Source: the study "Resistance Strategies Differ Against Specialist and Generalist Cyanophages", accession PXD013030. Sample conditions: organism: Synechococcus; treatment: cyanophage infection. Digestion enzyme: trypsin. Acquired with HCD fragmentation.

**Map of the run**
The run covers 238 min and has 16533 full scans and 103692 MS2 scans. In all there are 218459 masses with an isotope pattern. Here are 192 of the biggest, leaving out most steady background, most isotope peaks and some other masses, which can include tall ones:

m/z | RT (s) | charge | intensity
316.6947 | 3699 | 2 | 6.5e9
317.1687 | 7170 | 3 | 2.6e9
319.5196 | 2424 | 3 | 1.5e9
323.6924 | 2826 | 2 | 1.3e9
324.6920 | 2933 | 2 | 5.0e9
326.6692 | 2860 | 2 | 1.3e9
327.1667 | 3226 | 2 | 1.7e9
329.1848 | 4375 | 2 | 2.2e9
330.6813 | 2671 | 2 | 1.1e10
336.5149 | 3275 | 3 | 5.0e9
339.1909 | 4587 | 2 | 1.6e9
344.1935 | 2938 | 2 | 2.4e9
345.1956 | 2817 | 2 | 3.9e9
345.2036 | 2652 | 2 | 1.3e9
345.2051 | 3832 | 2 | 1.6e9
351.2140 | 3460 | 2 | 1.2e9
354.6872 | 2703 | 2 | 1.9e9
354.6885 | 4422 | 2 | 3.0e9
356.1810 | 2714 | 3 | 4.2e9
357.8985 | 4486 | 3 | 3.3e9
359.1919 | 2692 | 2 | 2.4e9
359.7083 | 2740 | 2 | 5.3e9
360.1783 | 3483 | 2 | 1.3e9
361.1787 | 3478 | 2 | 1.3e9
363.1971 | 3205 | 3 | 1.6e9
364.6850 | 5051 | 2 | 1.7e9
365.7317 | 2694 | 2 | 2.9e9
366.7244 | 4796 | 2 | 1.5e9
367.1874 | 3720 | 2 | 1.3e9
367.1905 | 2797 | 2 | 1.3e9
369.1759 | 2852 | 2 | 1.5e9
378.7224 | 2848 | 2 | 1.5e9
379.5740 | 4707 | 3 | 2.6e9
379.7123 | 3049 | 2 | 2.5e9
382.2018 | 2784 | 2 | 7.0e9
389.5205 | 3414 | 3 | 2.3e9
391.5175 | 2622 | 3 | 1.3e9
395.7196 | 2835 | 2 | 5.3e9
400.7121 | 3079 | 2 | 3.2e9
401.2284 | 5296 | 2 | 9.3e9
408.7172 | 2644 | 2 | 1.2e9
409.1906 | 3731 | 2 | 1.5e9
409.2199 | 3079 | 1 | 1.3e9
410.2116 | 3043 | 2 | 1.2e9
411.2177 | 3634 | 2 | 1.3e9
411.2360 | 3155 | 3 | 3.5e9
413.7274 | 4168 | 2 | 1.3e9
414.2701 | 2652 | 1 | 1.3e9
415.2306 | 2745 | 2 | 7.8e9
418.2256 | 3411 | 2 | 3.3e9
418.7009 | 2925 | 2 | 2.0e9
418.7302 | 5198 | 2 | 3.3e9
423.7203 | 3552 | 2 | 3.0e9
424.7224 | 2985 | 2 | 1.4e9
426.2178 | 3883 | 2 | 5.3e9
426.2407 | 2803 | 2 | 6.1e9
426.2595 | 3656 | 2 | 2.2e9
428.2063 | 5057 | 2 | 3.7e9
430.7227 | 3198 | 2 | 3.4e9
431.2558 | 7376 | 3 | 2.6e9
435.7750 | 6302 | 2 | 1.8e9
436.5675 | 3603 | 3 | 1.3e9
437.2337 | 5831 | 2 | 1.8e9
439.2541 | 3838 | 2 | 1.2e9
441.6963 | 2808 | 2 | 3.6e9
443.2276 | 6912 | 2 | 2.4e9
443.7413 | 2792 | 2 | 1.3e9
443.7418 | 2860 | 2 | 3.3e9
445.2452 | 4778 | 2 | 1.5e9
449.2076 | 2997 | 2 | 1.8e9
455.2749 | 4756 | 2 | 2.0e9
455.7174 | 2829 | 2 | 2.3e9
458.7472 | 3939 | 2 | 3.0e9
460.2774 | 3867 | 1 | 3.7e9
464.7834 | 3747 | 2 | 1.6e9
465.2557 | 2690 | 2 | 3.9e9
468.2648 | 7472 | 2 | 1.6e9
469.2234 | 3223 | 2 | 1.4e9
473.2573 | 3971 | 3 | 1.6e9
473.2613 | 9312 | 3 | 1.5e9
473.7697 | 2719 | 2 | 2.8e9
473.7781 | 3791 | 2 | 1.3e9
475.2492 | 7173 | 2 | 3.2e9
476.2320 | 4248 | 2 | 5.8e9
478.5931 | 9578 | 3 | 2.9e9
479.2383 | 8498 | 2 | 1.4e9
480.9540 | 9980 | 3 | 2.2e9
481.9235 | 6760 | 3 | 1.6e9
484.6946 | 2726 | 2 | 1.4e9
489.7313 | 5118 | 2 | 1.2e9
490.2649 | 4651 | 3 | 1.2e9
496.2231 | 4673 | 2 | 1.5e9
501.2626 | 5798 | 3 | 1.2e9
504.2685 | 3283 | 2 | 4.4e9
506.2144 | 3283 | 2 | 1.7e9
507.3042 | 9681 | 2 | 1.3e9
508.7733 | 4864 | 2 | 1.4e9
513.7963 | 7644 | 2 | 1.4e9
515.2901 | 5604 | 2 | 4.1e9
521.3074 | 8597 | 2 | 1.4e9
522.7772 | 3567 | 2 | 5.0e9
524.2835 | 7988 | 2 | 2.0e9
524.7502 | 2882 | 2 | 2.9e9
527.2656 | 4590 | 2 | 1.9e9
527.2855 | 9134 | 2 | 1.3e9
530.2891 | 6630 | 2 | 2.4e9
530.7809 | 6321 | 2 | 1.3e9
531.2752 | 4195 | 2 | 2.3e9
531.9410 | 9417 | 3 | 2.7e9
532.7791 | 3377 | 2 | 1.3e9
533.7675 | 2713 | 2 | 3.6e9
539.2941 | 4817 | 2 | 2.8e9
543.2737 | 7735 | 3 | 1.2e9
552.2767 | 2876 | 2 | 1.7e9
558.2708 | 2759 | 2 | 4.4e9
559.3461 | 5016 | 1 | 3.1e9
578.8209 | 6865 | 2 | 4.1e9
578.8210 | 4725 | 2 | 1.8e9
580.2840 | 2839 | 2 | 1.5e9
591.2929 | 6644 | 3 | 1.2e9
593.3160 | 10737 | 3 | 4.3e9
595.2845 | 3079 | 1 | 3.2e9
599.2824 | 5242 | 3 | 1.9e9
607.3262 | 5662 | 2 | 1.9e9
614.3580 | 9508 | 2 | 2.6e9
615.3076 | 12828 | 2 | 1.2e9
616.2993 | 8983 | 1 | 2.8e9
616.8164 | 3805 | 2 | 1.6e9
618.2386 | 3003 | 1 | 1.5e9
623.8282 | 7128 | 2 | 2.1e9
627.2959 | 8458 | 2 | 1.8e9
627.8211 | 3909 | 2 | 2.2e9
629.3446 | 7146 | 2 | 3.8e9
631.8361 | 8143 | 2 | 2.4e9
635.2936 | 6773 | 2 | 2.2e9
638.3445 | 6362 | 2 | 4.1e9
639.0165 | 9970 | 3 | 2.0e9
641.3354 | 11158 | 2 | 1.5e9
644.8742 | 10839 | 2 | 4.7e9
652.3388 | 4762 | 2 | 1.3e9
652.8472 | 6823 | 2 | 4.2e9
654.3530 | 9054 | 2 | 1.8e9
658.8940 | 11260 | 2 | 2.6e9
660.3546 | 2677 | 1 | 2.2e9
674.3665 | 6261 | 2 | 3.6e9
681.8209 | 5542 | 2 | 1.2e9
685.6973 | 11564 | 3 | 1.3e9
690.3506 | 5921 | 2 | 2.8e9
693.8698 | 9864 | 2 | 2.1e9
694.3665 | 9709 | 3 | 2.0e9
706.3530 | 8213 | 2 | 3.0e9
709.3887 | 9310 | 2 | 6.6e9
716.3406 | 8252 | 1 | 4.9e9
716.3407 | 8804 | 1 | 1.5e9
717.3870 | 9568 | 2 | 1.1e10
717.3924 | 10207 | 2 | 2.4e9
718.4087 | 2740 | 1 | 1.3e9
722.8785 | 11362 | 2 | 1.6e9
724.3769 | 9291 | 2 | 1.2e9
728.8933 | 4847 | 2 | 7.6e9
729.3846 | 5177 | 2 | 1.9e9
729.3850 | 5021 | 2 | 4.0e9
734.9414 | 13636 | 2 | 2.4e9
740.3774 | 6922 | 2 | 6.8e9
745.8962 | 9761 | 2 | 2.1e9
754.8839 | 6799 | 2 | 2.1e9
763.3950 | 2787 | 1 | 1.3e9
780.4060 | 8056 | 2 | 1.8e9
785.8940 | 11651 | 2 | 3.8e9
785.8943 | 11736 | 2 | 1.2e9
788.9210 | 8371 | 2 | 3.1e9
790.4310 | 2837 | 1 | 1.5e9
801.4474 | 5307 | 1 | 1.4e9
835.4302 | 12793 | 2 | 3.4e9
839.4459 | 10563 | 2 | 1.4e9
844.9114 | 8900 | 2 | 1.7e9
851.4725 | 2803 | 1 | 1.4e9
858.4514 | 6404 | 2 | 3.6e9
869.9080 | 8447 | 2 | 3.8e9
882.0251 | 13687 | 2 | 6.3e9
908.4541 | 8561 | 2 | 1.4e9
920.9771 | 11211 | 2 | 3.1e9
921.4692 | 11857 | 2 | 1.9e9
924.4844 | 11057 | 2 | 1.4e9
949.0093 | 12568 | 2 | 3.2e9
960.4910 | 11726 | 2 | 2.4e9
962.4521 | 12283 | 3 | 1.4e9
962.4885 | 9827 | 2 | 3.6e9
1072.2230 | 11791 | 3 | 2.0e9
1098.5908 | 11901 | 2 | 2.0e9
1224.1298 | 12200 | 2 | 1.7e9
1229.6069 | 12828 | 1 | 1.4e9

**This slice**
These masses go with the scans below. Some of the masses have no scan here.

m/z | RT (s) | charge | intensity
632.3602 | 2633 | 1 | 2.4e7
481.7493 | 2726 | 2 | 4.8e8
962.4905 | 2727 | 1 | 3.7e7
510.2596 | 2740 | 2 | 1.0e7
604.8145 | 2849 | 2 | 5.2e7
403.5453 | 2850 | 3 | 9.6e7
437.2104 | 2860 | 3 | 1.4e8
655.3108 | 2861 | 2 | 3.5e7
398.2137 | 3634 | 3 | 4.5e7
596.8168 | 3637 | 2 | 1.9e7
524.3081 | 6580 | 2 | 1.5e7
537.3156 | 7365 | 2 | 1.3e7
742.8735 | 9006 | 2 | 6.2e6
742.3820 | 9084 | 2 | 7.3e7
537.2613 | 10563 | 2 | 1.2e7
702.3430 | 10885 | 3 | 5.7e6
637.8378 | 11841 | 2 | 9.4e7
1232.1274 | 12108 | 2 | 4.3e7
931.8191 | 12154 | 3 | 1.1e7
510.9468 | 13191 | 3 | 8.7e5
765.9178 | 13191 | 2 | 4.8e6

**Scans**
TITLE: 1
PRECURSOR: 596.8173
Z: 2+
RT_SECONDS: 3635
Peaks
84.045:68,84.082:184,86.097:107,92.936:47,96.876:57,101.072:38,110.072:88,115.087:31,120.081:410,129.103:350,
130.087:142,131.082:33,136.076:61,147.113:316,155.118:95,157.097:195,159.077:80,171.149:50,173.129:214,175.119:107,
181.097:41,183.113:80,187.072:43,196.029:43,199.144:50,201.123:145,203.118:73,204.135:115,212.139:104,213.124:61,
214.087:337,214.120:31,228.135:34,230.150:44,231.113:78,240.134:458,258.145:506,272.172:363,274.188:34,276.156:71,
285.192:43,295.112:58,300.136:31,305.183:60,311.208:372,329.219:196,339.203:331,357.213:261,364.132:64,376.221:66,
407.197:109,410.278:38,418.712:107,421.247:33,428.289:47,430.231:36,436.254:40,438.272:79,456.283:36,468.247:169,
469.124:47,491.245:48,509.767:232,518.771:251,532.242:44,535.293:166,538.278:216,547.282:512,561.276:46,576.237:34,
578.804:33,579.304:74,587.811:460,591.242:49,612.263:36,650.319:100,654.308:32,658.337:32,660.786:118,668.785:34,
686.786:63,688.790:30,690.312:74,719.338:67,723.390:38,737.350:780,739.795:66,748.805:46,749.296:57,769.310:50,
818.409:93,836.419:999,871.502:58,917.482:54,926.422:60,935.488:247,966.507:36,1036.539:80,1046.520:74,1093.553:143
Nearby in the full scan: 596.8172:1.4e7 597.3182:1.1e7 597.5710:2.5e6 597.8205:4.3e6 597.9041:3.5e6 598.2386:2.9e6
What each peak is:
147.113  y_1 +K
276.156  y_2 +E
407.197  y_3 +M
535.293  y_4 +K
650.319  y_5 +D
737.350  y_6 +S
836.419  y_7 +V
418.712  y_7²⁺
935.488  y_8 +V
468.247  y_8²⁺
1036.539  y_9 +T
518.771  y_9²⁺
1093.553  y_10 +G
547.282  y_10²⁺
157.097  b_2 +VG
258.145  b_3 +T
357.213  b_4 +V
456.283  b_5 +V
658.337  b_7 +SD
917.482  b_9 +KM
1046.520  b_10 +E
130.087  y_1-NH3
719.338  y_6-H2O
818.409  y_7-H2O
509.767  y_9-H2O²⁺
538.278  y_10-H2O²⁺
240.134  b_3-H2O
339.203  b_4-H2O
438.272  b_5-H2O
129.103  a_2
230.150  a_3
329.219  a_4
428.289  a_5
587.811  precursor-H2O²⁺
131.082  internal-GT-CO
159.077  internal-GT
171.149  internal-VV-CO
173.129  internal-TV-CO
183.113  internal-TV-H2O
199.144  internal-VV
201.123  internal-TV
430.231  internal-VSDK
84.045  immonium E-H2O
84.082  immonium K-NH3
Sequence: VGTVVSDKMEK (prob. 0.99)

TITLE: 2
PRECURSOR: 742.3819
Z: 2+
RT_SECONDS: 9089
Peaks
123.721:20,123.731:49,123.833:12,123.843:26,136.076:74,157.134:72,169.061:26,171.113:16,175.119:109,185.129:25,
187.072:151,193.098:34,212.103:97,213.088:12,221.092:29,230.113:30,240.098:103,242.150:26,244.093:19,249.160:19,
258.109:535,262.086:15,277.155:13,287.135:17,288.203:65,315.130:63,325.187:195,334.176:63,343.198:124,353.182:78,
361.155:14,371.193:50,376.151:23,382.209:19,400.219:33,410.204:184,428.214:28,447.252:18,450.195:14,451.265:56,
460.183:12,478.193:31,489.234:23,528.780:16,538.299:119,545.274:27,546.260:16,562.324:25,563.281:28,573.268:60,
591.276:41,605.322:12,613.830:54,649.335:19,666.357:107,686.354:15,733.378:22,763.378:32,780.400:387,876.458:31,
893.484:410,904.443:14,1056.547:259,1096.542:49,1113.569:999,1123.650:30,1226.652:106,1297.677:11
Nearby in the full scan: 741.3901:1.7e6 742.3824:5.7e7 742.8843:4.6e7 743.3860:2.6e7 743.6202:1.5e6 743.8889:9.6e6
What each peak is:
175.119  y_1 +R
288.203  y_2 +I
451.265  y_3 +Y
538.299  y_4 +S
666.357  y_5 +Q
780.400  y_6 +N
893.484  y_7 +L
1056.547  y_8 +Y
528.780  y_8²⁺
1113.569  y_9 +G
1226.652  y_10 +I
613.830  y_10²⁺
187.072  b_2 +EG
258.109  b_3 +A
371.193  b_4 +I
428.214  b_5 +G
591.276  b_6 +Y
649.335  y_5-NH3
763.378  y_6-NH3
876.458  y_7-NH3
1096.542  y_9-NH3
605.322  y_10-NH3²⁺
169.061  b_2-H2O
240.098  b_3-H2O
353.182  b_4-H2O
410.204  b_5-H2O
573.268  b_6-H2O
686.354  b_7-H2O
230.113  a_3
343.198  a_4
400.219  a_5
563.281  a_6
733.378  precursor-H2O²⁺
157.134  internal-AI-CO
171.113  internal-IG
185.129  internal-AI
193.098  internal-GY-CO
221.092  internal-GY
242.150  internal-GAI
249.160  internal-YL-CO
277.155  internal-YL
334.176  internal-IGY
136.076  immonium Y
Sequence: EGAIGYLNQSYIR (prob. 0.99)

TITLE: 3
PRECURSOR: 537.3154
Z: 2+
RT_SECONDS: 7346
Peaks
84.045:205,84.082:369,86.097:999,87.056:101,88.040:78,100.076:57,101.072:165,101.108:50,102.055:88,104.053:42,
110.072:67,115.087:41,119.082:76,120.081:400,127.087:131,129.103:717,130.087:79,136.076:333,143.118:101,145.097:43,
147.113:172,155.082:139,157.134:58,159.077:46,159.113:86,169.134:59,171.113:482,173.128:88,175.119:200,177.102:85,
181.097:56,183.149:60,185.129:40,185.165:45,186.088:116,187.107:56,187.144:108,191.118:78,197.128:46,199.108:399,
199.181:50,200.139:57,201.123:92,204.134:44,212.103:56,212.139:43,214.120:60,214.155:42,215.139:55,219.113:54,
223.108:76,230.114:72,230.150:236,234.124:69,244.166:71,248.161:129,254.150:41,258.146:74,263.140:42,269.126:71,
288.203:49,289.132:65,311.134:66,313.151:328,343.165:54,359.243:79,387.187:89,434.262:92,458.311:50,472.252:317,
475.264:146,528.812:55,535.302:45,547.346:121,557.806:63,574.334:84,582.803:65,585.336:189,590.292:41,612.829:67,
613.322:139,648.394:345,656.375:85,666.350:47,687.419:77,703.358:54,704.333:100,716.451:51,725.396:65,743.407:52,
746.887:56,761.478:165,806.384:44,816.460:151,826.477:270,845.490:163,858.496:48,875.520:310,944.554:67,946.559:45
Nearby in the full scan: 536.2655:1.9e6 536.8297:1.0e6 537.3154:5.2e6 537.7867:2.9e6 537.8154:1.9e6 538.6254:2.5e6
What each peak is:
147.113  y_1 +K
248.161  y_2 +T
434.262  y_4 +SV
547.346  y_5 +L
648.394  y_6 +T
761.478  y_7 +I
875.520  y_8 +N
946.559  y_9 +A
199.108  b_2 +(+26.02)-TA
313.151  b_3 +N
129.103  y_1-H2O
130.087  y_1-NH3
230.150  y_2-H2O
858.496  y_8-NH3
181.097  b_2-H2O
100.076  a_1
171.113  a_2
84.082  immonium K-NH3
86.097  immonium L/I
87.056  immonium N
101.108  immonium K
Sequence: (+26.02)-TANITLSVTK (prob. 0.80)

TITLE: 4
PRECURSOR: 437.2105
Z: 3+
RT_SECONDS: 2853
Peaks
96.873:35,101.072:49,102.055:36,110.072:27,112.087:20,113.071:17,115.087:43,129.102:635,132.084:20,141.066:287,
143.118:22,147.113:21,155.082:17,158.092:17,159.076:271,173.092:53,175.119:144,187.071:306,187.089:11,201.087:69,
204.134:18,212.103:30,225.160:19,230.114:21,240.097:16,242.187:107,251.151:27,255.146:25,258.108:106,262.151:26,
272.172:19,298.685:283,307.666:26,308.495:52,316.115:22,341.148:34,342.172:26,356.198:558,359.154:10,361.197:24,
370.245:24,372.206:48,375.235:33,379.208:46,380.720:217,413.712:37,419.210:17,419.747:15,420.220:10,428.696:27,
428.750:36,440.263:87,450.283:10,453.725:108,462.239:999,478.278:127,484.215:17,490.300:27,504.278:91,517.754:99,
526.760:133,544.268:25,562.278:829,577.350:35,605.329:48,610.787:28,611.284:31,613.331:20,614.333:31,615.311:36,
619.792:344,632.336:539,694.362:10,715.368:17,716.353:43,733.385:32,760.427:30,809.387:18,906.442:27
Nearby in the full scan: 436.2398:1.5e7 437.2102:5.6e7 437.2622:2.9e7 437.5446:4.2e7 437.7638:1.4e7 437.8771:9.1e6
What each peak is:
175.119  y_1 +R
272.172  y_2 +P
440.263  y_4 +PA
298.685  y_5²⁺ +R
356.198  y_6²⁺ +D
413.712  y_7²⁺ +D
462.239  y_8²⁺ +P
526.760  y_9²⁺ +E
562.278  y_10²⁺ +A
619.792  y_11²⁺ +D
187.071  b_2 +AD
258.108  b_3 +A
158.092  y_1-NH3
255.146  y_2-NH3
694.362  y_6-NH3
809.387  y_7-NH3
906.442  y_8-NH3
453.725  y_8-NH3²⁺
517.754  y_9-H2O²⁺
610.787  y_11-H2O²⁺
611.284  y_11-NH3²⁺
240.097  b_3-H2O
159.076  a_2
230.114  a_3
173.092  internal-AE-CO
201.087  internal-AE
316.115  internal-DAE
484.215  internal-PDDR
102.055  immonium E
112.087  immonium R-NH3
Sequence: ADAEPDDRPAPR (prob. 0.99)

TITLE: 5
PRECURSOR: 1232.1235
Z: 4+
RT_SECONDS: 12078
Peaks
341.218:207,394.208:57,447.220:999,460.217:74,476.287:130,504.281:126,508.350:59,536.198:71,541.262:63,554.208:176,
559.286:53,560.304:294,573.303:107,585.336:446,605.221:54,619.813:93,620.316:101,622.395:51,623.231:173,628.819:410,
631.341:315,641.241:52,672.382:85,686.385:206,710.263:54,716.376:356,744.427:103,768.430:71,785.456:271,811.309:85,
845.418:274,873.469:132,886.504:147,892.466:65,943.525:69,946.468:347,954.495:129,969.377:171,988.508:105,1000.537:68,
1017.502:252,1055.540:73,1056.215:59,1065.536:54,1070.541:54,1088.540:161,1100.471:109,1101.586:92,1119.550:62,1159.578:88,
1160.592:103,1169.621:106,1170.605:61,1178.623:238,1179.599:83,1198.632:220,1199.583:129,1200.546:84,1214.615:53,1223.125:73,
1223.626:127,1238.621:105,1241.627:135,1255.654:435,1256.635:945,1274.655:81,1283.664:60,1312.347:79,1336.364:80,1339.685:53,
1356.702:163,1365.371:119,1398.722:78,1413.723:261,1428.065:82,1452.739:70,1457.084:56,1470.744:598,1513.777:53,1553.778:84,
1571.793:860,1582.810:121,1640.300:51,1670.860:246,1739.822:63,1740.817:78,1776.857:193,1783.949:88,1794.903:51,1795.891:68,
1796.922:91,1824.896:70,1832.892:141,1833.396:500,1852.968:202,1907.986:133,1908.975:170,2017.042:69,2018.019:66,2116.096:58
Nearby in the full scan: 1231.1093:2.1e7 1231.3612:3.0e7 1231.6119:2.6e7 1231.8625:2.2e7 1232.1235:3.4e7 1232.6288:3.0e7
What each peak is: none
Sequence: unidentified

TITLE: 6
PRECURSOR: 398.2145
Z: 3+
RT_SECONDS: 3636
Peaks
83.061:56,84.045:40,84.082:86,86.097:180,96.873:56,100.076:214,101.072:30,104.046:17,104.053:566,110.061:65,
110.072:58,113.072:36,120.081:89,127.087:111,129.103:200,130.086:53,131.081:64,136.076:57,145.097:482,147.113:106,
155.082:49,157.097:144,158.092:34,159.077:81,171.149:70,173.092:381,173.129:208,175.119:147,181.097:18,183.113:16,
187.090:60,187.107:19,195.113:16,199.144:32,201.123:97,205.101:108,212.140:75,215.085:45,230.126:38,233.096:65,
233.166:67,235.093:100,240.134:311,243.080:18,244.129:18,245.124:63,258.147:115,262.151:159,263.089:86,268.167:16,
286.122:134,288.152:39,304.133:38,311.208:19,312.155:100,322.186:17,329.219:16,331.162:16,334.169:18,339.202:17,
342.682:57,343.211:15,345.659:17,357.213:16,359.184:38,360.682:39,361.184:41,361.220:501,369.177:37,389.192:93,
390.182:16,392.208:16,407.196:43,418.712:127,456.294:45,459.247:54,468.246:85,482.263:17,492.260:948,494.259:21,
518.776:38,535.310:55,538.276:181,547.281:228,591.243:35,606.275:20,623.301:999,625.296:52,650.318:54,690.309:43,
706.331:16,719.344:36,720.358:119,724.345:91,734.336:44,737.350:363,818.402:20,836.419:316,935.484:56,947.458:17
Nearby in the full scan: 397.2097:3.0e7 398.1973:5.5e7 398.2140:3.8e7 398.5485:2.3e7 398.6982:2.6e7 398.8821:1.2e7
The same neutral mass as scan 1, at another charge and at about the same time. Shared peaks include scan 1's y_5, y_6, y_7, y_7²⁺, y_8, y_8²⁺, y_9²⁺ and y_10²⁺.
What each peak is:
147.113  y_1 +K
407.196  y_3 +ME
650.318  y_5 +DK
737.350  y_6 +S
369.177  y_6²⁺
836.419  y_7 +V
418.712  y_7²⁺
935.484  y_8 +V
468.246  y_8²⁺
518.776  y_9²⁺ +T
547.281  y_10²⁺ +G
157.097  b_2 +VG
258.147  b_3 +T
357.213  b_4 +V
130.086  y_1-NH3
719.344  y_6-H2O
818.402  y_7-H2O
538.276  y_10-H2O²⁺
240.134  b_3-H2O
339.202  b_4-H2O
129.103  a_2
329.219  a_4
392.208  precursor-H2O³⁺
331.162  internal-SDK
84.045  immonium E-H2O
84.082  immonium K-NH3
104.053  immonium M
Sequence: VGTVVSDKMEK (prob. 0.99)

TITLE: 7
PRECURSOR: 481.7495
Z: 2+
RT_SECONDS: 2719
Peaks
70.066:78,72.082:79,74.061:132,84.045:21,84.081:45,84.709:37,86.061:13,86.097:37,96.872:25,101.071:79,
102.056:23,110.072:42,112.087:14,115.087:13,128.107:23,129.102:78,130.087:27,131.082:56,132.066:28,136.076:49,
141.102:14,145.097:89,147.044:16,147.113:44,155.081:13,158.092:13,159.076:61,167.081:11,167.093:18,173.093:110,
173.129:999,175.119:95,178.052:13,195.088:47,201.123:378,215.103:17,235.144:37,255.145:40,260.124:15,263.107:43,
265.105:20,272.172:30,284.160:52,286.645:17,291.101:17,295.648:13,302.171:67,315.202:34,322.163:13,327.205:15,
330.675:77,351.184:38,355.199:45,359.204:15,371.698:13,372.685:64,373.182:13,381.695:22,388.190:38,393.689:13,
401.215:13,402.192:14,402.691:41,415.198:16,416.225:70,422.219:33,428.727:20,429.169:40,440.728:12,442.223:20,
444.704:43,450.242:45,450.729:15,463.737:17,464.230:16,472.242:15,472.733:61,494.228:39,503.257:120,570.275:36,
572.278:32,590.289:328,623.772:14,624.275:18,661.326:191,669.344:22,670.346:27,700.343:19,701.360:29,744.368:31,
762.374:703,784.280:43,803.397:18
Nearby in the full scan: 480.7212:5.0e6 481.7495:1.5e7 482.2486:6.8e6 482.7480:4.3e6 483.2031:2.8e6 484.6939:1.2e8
What each peak is:
175.119  y_1 +R
272.172  y_2 +P
359.204  y_3 +S
416.225  y_4 +G
503.257  y_5 +S
590.289  y_6 +S
295.648  y_6²⁺
661.326  y_7 +A
762.374  y_8 +T
381.695  y_8²⁺
201.123  b_2 +TV
302.171  b_3 +T
158.092  y_1-NH3
255.145  y_2-NH3
572.278  y_6-H2O
286.645  y_6-H2O²⁺
322.163  y_7-H2O²⁺
744.368  y_8-H2O
372.685  y_8-H2O²⁺
373.182  y_8-NH3²⁺
422.219  y_9-H2O²⁺
284.160  b_3-H2O
355.199  b_4-H2O
74.061  a_1
173.129  a_2
131.082  internal-AS-CO
145.097  internal-TA-CO
155.081  internal-TA-H2O
159.076  internal-AS
173.093  internal-TA
260.124  internal-TAS
70.066  immonium P
72.082  immonium V
112.087  immonium R-NH3
Sequence: TVTASSGSPR (prob. 0.99)

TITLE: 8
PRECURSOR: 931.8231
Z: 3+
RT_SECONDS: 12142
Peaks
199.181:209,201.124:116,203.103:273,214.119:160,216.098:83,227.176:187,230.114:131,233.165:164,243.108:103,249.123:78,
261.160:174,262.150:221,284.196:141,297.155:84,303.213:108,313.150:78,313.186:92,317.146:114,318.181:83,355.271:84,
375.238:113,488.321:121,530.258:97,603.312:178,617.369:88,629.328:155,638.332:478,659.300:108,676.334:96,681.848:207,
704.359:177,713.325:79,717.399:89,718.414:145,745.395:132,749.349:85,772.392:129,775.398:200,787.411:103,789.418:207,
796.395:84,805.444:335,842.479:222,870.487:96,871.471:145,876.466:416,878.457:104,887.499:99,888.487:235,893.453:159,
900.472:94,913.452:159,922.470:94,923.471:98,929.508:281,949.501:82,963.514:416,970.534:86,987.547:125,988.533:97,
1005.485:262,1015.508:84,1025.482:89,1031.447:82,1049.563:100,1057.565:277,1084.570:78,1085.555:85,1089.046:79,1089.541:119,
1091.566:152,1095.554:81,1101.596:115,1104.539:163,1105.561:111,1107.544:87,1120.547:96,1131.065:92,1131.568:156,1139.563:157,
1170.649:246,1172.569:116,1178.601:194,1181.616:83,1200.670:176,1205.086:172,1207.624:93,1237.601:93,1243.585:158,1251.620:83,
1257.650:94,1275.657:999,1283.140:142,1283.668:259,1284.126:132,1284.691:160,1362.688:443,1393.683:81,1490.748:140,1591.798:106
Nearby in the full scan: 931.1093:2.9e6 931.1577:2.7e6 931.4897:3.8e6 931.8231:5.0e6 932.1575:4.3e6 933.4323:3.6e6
What each peak is:
262.150  y_2 +SR
375.238  y_3 +L
488.321  y_4 +L
617.369  y_5 +E
718.414  y_6 +T
805.444  y_7 +S
876.466  y_8 +A
963.514  y_9 +S
1091.566  y_10 +Q
1178.601  y_11 +S
1275.657  y_12 +P
638.332  y_12²⁺
1362.688  y_13 +S
681.848  y_13²⁺
1490.748  y_14 +Q
1591.798  y_15 +T
796.395  y_15²⁺
261.160  b_2 +LF
676.334  b_6
789.418  b_7 +L
888.487  b_8 +V
987.547  b_9 +V
1101.596  b_10 +N
1200.670  b_11 +V
1257.650  y_12-H2O
629.328  y_12-H2O²⁺
1049.563  y_20-H2O²⁺
659.300  b_6-NH3
772.392  b_7-NH3
870.487  b_8-H2O
871.471  b_8-NH3
970.534  b_9-NH3
1084.570  b_10-NH3
1284.691  b_12-NH3
233.165  a_2
199.181  internal-LL-CO
201.124  internal-VT
214.119  internal-VN
216.098  internal-QS
227.176  internal-LL
230.114  internal-TQ
249.123  internal-FT
313.150  internal-QSP
313.186  internal-VVN
317.146  internal-TQS
Sequence: LFTAENLVVNVTQSPSQSASTELLSR with an M+2 precursor (prob. 0.99)

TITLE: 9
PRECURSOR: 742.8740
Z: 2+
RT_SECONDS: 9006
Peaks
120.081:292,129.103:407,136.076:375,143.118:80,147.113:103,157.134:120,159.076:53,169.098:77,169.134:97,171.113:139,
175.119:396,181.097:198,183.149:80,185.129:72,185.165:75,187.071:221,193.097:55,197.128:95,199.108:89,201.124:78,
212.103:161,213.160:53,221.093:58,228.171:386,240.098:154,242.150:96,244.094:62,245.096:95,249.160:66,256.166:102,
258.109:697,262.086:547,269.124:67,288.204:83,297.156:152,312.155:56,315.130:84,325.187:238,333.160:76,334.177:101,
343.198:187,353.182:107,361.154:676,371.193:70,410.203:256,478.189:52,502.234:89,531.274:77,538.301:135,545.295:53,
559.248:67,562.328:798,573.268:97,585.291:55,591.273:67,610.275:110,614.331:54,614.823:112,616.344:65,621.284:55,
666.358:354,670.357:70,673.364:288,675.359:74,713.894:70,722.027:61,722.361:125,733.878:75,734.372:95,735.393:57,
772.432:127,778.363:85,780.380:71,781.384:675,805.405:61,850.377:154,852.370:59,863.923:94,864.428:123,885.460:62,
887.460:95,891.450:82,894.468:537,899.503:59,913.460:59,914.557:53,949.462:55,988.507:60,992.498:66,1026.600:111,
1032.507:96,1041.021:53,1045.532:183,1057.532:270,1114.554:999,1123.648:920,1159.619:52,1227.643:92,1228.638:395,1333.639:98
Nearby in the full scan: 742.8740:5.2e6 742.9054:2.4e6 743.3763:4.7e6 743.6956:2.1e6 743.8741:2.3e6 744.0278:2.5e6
Against scan 2, this peptide measures about 0.98 Da heavier. Shared peaks include scan 2's b_2, b_3, b_4, b_6, y_1, y_2, y_4 and y_5. Shifted by that mass: that scan's y_6 to 781.384, y_7 to 894.468, y_8 to 1057.532, y_9 to 1114.554, y_10 to 1227.643.
What each peak is:
175.119  y_1 +R
288.204  y_2 +I
538.301  y_4 +SY
666.358  y_5 +Q
781.384  y_6 +N(+0.98)
894.468  y_7 +L
1057.532  y_8 +Y
1114.554  y_9 +G
1227.643  y_10 +I
187.071  b_2 +EG
258.109  b_3 +A
371.193  b_4 +I
591.273  b_6 +GY
240.098  b_3-H2O
353.182  b_4-H2O
410.203  b_5-H2O
573.268  b_6-H2O
159.076  a_2
343.198  a_4
242.150  internal-GAI
334.177  internal-IGY
136.076  immonium Y
Sequence: EGAIGYLN(+0.98)QSYIR (prob. 0.95); alternatively EGAIGYLNQ(+0.98)SYIR (prob. 0.05)
The fragments leave the site open.

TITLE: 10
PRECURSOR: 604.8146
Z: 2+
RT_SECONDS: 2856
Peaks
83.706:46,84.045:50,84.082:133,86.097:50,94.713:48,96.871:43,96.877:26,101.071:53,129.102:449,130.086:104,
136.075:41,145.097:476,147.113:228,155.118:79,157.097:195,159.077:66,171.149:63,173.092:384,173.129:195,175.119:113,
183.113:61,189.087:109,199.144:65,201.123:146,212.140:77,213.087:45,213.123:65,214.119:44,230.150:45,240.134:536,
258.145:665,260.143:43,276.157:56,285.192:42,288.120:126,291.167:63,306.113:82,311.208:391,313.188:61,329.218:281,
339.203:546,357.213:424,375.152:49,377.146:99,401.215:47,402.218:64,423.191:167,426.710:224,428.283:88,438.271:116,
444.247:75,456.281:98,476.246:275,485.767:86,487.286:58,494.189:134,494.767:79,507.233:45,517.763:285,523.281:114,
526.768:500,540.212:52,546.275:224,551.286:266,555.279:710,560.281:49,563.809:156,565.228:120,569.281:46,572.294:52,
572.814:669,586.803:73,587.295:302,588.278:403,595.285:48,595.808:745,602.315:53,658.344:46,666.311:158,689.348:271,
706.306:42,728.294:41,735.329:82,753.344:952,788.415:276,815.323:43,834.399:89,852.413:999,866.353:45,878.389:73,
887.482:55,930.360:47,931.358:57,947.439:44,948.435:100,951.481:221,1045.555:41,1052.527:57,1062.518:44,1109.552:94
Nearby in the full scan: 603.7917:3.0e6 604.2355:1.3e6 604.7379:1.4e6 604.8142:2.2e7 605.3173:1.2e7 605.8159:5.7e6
Relative to scan 6, this peptide measures about 15.99 Da heavier. The peaks in common include that scan's b_2, b_3, b_4 and y_1. Shifted by that mass, divided by the ion's charge: scan 6's y_3 to 423.191, y_5 to 666.311, y_6 to 753.344, y_7 to 852.413, y_7²⁺ to 426.710.
What each peak is:
147.113  y_1 +K
276.157  y_2 +E
423.191  y_3 +M(+15.99)
551.286  y_4 +K
666.311  y_5 +D
753.344  y_6 +S
852.413  y_7 +V
426.710  y_7²⁺
951.481  y_8 +V
476.246  y_8²⁺
1052.527  y_9 +T
526.768  y_9²⁺
1109.552  y_10 +G
555.279  y_10²⁺
157.097  b_2 +VG
258.145  b_3 +T
357.213  b_4 +V
456.281  b_5 +V
658.344  b_7 +SD
1062.518  b_10 +KM(+15.99)E
130.086  y_1-NH3
487.286  y_4-CH4SO
602.315  y_5-CH4SO
689.348  y_6-CH4SO
735.329  y_6-H2O
788.415  y_7-CH4SO
834.399  y_7-H2O
887.482  y_8-CH4SO
444.247  y_8-CH4SO²⁺
494.767  y_9-CH4SO²⁺
517.763  y_9-H2O²⁺
1045.555  y_10-CH4SO
523.281  y_10-CH4SO²⁺
546.275  y_10-H2O²⁺
240.134  b_3-H2O
339.203  b_4-H2O
438.271  b_5-H2O
129.102  a_2
230.150  a_3
329.218  a_4
572.814  precursor-CH4SO²⁺
595.808  precursor-H2O²⁺
159.077  internal-GT
171.149  internal-VV-CO
173.129  internal-TV-CO
183.113  internal-TV-H2O
199.144  internal-VV
201.123  internal-TV
84.045  immonium E-H2O
84.082  immonium K-NH3
Sequence: VGTVVSDKM(+15.99)EK (prob. 0.99)

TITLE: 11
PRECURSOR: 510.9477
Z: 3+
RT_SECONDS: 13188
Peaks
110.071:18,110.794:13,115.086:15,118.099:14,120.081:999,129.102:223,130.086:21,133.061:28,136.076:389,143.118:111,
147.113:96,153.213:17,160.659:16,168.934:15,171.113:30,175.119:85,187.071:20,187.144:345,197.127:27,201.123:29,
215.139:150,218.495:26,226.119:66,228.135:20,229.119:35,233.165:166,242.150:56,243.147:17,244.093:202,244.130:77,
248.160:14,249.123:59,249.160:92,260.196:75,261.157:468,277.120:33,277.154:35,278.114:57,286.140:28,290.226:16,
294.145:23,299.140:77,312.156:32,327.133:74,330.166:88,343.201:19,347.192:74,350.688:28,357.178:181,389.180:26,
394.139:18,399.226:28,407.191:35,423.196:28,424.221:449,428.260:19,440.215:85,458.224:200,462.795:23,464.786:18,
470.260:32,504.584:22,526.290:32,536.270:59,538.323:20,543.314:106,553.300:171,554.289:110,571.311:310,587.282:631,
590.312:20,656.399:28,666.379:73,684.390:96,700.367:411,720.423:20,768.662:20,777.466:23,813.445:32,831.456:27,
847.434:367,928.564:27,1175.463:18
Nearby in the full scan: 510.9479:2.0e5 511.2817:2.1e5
What each peak is:
147.113  y_1 +K
261.157  y_2 +N
424.221  y_3 +Y
587.282  y_4 +Y
294.145  y_4²⁺
700.367  y_5 +L
350.688  y_5²⁺
847.434  y_6 +F
215.139  b_2 +TL
330.166  b_3 +D
458.224  b_4 +Q
571.311  b_5 +L
684.390  b_6 +L
831.456  b_7 +F
129.102  y_1-H2O
130.086  y_1-NH3
243.147  y_2-H2O
244.130  y_2-NH3
407.191  y_3-NH3
197.127  b_2-H2O
312.156  b_3-H2O
440.215  b_4-H2O
553.300  b_5-H2O
666.379  b_6-H2O
813.445  b_7-H2O
187.144  a_2
543.314  a_5
656.399  a_6
201.123  internal-LD-CO
229.119  internal-LD
242.150  internal-QL
244.093  internal-DQ
249.160  internal-LY-CO
277.154  internal-LY
278.114  internal-YN
299.140  internal-YY-CO
327.133  internal-YY
357.178  internal-LDQ
470.260  internal-LDQL
120.081  immonium F
136.076  immonium Y
Sequence: TLDQLLFLYYNK (prob. 0.99)

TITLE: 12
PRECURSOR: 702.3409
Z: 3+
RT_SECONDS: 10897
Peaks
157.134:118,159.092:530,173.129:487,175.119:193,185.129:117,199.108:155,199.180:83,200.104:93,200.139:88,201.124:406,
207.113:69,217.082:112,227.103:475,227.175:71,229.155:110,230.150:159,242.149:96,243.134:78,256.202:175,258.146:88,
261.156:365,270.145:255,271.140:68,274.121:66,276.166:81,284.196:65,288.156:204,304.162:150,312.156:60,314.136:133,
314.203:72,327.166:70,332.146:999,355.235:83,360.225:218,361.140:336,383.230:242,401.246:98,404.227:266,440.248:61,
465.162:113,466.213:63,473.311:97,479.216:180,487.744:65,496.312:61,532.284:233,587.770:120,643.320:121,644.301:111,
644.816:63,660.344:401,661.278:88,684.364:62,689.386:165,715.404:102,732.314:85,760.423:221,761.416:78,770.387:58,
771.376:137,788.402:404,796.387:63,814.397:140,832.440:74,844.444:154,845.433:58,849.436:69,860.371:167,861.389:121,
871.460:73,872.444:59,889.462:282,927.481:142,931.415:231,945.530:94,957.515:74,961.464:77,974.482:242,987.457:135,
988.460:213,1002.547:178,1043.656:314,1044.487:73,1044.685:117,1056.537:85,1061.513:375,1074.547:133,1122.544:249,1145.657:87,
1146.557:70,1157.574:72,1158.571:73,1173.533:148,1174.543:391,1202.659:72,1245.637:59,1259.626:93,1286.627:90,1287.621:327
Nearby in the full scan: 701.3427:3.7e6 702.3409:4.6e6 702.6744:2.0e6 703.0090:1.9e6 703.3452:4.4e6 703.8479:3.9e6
What each peak is:
175.119  y_1 +R
276.166  y_2 +T
404.227  y_4 +GA
532.284  y_5 +Q
660.344  y_6 +Q
788.402  y_7 +Q
974.482  y_8 +W
487.744  y_8²⁺
1061.513  y_9 +S
1245.637  y_11 +AL
465.162  b_4
661.278  b_6 +PV
732.314  b_7 +A
860.371  b_8 +Q
931.415  b_9 +A
1044.487  b_10 +L
643.320  y_6-NH3
770.387  y_7-H2O
771.376  y_7-NH3
1157.574  y_10-NH3
207.113  a_2
271.140  internal-AQA
312.156  internal-DPV
159.092  immonium W
1158.571  y_10-NH3 isotope
Sequence: FSDDPVAQALSWQQQGATR (prob. 0.99)

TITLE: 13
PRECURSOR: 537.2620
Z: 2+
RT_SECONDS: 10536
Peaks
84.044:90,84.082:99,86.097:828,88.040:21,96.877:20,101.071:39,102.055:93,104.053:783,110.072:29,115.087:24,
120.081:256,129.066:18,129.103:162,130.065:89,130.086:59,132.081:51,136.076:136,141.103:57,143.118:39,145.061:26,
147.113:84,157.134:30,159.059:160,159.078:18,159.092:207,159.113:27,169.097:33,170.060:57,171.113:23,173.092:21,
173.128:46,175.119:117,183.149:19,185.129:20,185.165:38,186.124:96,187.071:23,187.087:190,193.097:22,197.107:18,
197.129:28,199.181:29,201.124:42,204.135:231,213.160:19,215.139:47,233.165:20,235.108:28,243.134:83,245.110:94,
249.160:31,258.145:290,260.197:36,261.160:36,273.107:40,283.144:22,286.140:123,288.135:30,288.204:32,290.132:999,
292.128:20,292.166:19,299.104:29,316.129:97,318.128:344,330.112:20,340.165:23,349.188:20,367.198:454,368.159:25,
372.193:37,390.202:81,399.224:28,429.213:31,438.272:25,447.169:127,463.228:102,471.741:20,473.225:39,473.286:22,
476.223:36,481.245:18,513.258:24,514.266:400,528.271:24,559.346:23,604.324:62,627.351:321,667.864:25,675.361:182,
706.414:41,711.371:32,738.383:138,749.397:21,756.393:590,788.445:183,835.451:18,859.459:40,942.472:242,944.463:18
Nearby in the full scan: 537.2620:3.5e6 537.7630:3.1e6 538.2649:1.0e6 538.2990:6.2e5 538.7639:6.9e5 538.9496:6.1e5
What each peak is: none
Sequence: no peptide assigned

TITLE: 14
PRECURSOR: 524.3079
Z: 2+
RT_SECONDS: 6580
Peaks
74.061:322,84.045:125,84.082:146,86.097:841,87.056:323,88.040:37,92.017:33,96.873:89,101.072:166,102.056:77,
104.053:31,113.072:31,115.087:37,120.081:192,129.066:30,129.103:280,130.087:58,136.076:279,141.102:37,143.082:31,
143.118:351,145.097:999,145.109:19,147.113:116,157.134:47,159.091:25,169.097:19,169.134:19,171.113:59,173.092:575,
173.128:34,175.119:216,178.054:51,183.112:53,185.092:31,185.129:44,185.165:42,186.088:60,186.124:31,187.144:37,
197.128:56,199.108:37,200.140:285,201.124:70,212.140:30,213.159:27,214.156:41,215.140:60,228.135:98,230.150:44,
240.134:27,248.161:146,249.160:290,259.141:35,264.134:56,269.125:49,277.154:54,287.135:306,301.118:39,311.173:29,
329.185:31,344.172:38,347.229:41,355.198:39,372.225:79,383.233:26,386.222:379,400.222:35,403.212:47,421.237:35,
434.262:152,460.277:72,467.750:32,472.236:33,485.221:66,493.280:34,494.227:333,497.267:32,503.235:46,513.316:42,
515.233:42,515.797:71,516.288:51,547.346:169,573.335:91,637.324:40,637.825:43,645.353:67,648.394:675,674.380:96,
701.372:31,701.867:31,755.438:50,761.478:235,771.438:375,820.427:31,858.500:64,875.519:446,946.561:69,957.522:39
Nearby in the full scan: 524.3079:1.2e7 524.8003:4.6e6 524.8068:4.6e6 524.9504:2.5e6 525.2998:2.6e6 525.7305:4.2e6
What each peak is:
147.113  y_1 +K
248.161  y_2 +T
347.229  y_3 +V
434.262  y_4 +S
547.346  y_5 +L
648.394  y_6 +T
761.478  y_7 +I
875.519  y_8 +N
946.561  y_9 +A
173.092  b_2 +TA
287.135  b_3 +N
400.222  b_4 +I
129.103  y_1-H2O
130.087  y_1-NH3
230.150  y_2-H2O
858.500  y_8-NH3
269.125  b_3-H2O
74.061  a_1
145.097  a_2
259.141  a_3
372.225  a_4
515.797  precursor-NH3²⁺
173.128  internal-LS-CO
183.112  internal-LS-H2O
186.088  internal-AN
187.144  internal-IT-CO
197.128  internal-IT-H2O
200.140  internal-NI-CO
201.124  internal-LS
215.140  internal-IT
228.135  internal-NI
311.173  internal-NIT-H2O
329.185  internal-NIT
84.082  immonium K-NH3
86.097  immonium L/I
87.056  immonium N
Sequence: TANITLSVTK (prob. 0.99)

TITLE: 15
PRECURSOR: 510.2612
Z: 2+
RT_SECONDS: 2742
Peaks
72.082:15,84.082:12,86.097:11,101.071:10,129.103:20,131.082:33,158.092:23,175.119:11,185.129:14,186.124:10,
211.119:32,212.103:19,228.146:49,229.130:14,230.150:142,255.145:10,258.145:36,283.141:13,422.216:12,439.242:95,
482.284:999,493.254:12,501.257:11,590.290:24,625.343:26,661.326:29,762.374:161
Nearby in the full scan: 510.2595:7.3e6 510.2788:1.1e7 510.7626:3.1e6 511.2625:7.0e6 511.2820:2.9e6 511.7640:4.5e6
What each peak is:
175.119  y_1 +R
590.290  y_6
762.374  y_8 +TA
258.145  b_2 +(+57.02)-TV
158.092  y_1-NH3
255.145  y_2-NH3
422.216  y_9-H2O²⁺
131.082  a_1
230.150  a_2
501.257  precursor-H2O²⁺
72.082  immonium V
Sequence: (+57.02)-TVTASSGSPR (prob. 0.40)

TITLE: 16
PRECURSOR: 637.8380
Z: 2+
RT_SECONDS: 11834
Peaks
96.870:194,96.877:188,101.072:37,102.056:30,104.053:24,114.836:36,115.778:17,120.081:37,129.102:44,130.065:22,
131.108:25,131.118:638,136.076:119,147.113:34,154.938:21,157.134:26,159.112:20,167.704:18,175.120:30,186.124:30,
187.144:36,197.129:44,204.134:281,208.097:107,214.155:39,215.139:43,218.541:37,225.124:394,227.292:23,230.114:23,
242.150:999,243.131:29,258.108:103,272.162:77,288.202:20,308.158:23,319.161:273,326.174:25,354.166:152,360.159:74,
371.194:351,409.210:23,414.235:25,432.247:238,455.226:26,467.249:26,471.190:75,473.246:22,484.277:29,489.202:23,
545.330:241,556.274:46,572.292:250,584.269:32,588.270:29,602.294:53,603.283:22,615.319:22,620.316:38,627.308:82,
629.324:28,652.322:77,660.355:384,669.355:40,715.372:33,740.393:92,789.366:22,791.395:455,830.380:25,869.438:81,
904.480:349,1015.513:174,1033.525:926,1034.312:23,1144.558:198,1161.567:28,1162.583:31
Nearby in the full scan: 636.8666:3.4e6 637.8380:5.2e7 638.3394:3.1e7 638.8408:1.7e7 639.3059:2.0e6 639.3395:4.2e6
What each peak is:
147.113  y_1 +K
204.134  y_2 +G
319.161  y_3 +D
432.247  y_4 +L
545.330  y_5 +L
660.355  y_6 +D
791.395  y_7 +M
904.480  y_8 +L
1033.525  y_9 +E
242.150  b_2 +LQ
371.194  b_3 +E
484.277  b_4 +L
615.319  b_5 +M
129.102  y_1-H2O
186.124  y_2-H2O
414.235  y_4-H2O
1015.513  y_9-H2O
1144.558  y_10-NH3
572.292  y_10-H2O²⁺
225.124  b_2-NH3
354.166  b_3-NH3
467.249  b_4-NH3
214.155  a_2
629.324  precursor-NH3²⁺
230.114  internal-QE-CO
258.108  internal-QE
360.159  internal-LMD
473.246  internal-LMDL
489.202  internal-ELMD
101.072  immonium Q
102.056  immonium E
104.053  immonium M
Sequence: LQELMDLLDGK (prob. 0.99)

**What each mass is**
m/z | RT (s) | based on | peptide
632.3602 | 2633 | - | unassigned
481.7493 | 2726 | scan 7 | TVTASSGSPR
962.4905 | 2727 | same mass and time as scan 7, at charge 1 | TVTASSGSPR
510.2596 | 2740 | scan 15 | (+57.02)-TVTASSGSPR (only a guess)
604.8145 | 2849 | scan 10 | VGTVVSDKM(+15.99)EK
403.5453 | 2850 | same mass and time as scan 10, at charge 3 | VGTVVSDKM(+15.99)EK
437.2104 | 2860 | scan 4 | ADAEPDDRPAPR
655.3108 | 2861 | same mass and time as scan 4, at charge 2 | ADAEPDDRPAPR
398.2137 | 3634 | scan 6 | VGTVVSDKMEK
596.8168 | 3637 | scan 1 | VGTVVSDKMEK
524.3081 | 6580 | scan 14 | TANITLSVTK
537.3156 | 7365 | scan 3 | (+26.02)-TANITLSVTK (uncertain)
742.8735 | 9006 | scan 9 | EGAIGYLN(+0.98)QSYIR (site uncertain)
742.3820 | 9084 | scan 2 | EGAIGYLNQSYIR
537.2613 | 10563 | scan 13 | unassigned
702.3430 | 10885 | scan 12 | FSDDPVAQALSWQQQGATR
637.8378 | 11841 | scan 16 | LQELMDLLDGK
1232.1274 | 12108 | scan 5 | unassigned
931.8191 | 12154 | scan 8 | LFTAENLVVNVTQSPSQSASTELLSR with an M+2 precursor
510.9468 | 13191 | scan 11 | TLDQLLFLYYNK
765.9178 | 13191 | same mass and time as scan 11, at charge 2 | TLDQLLFLYYNK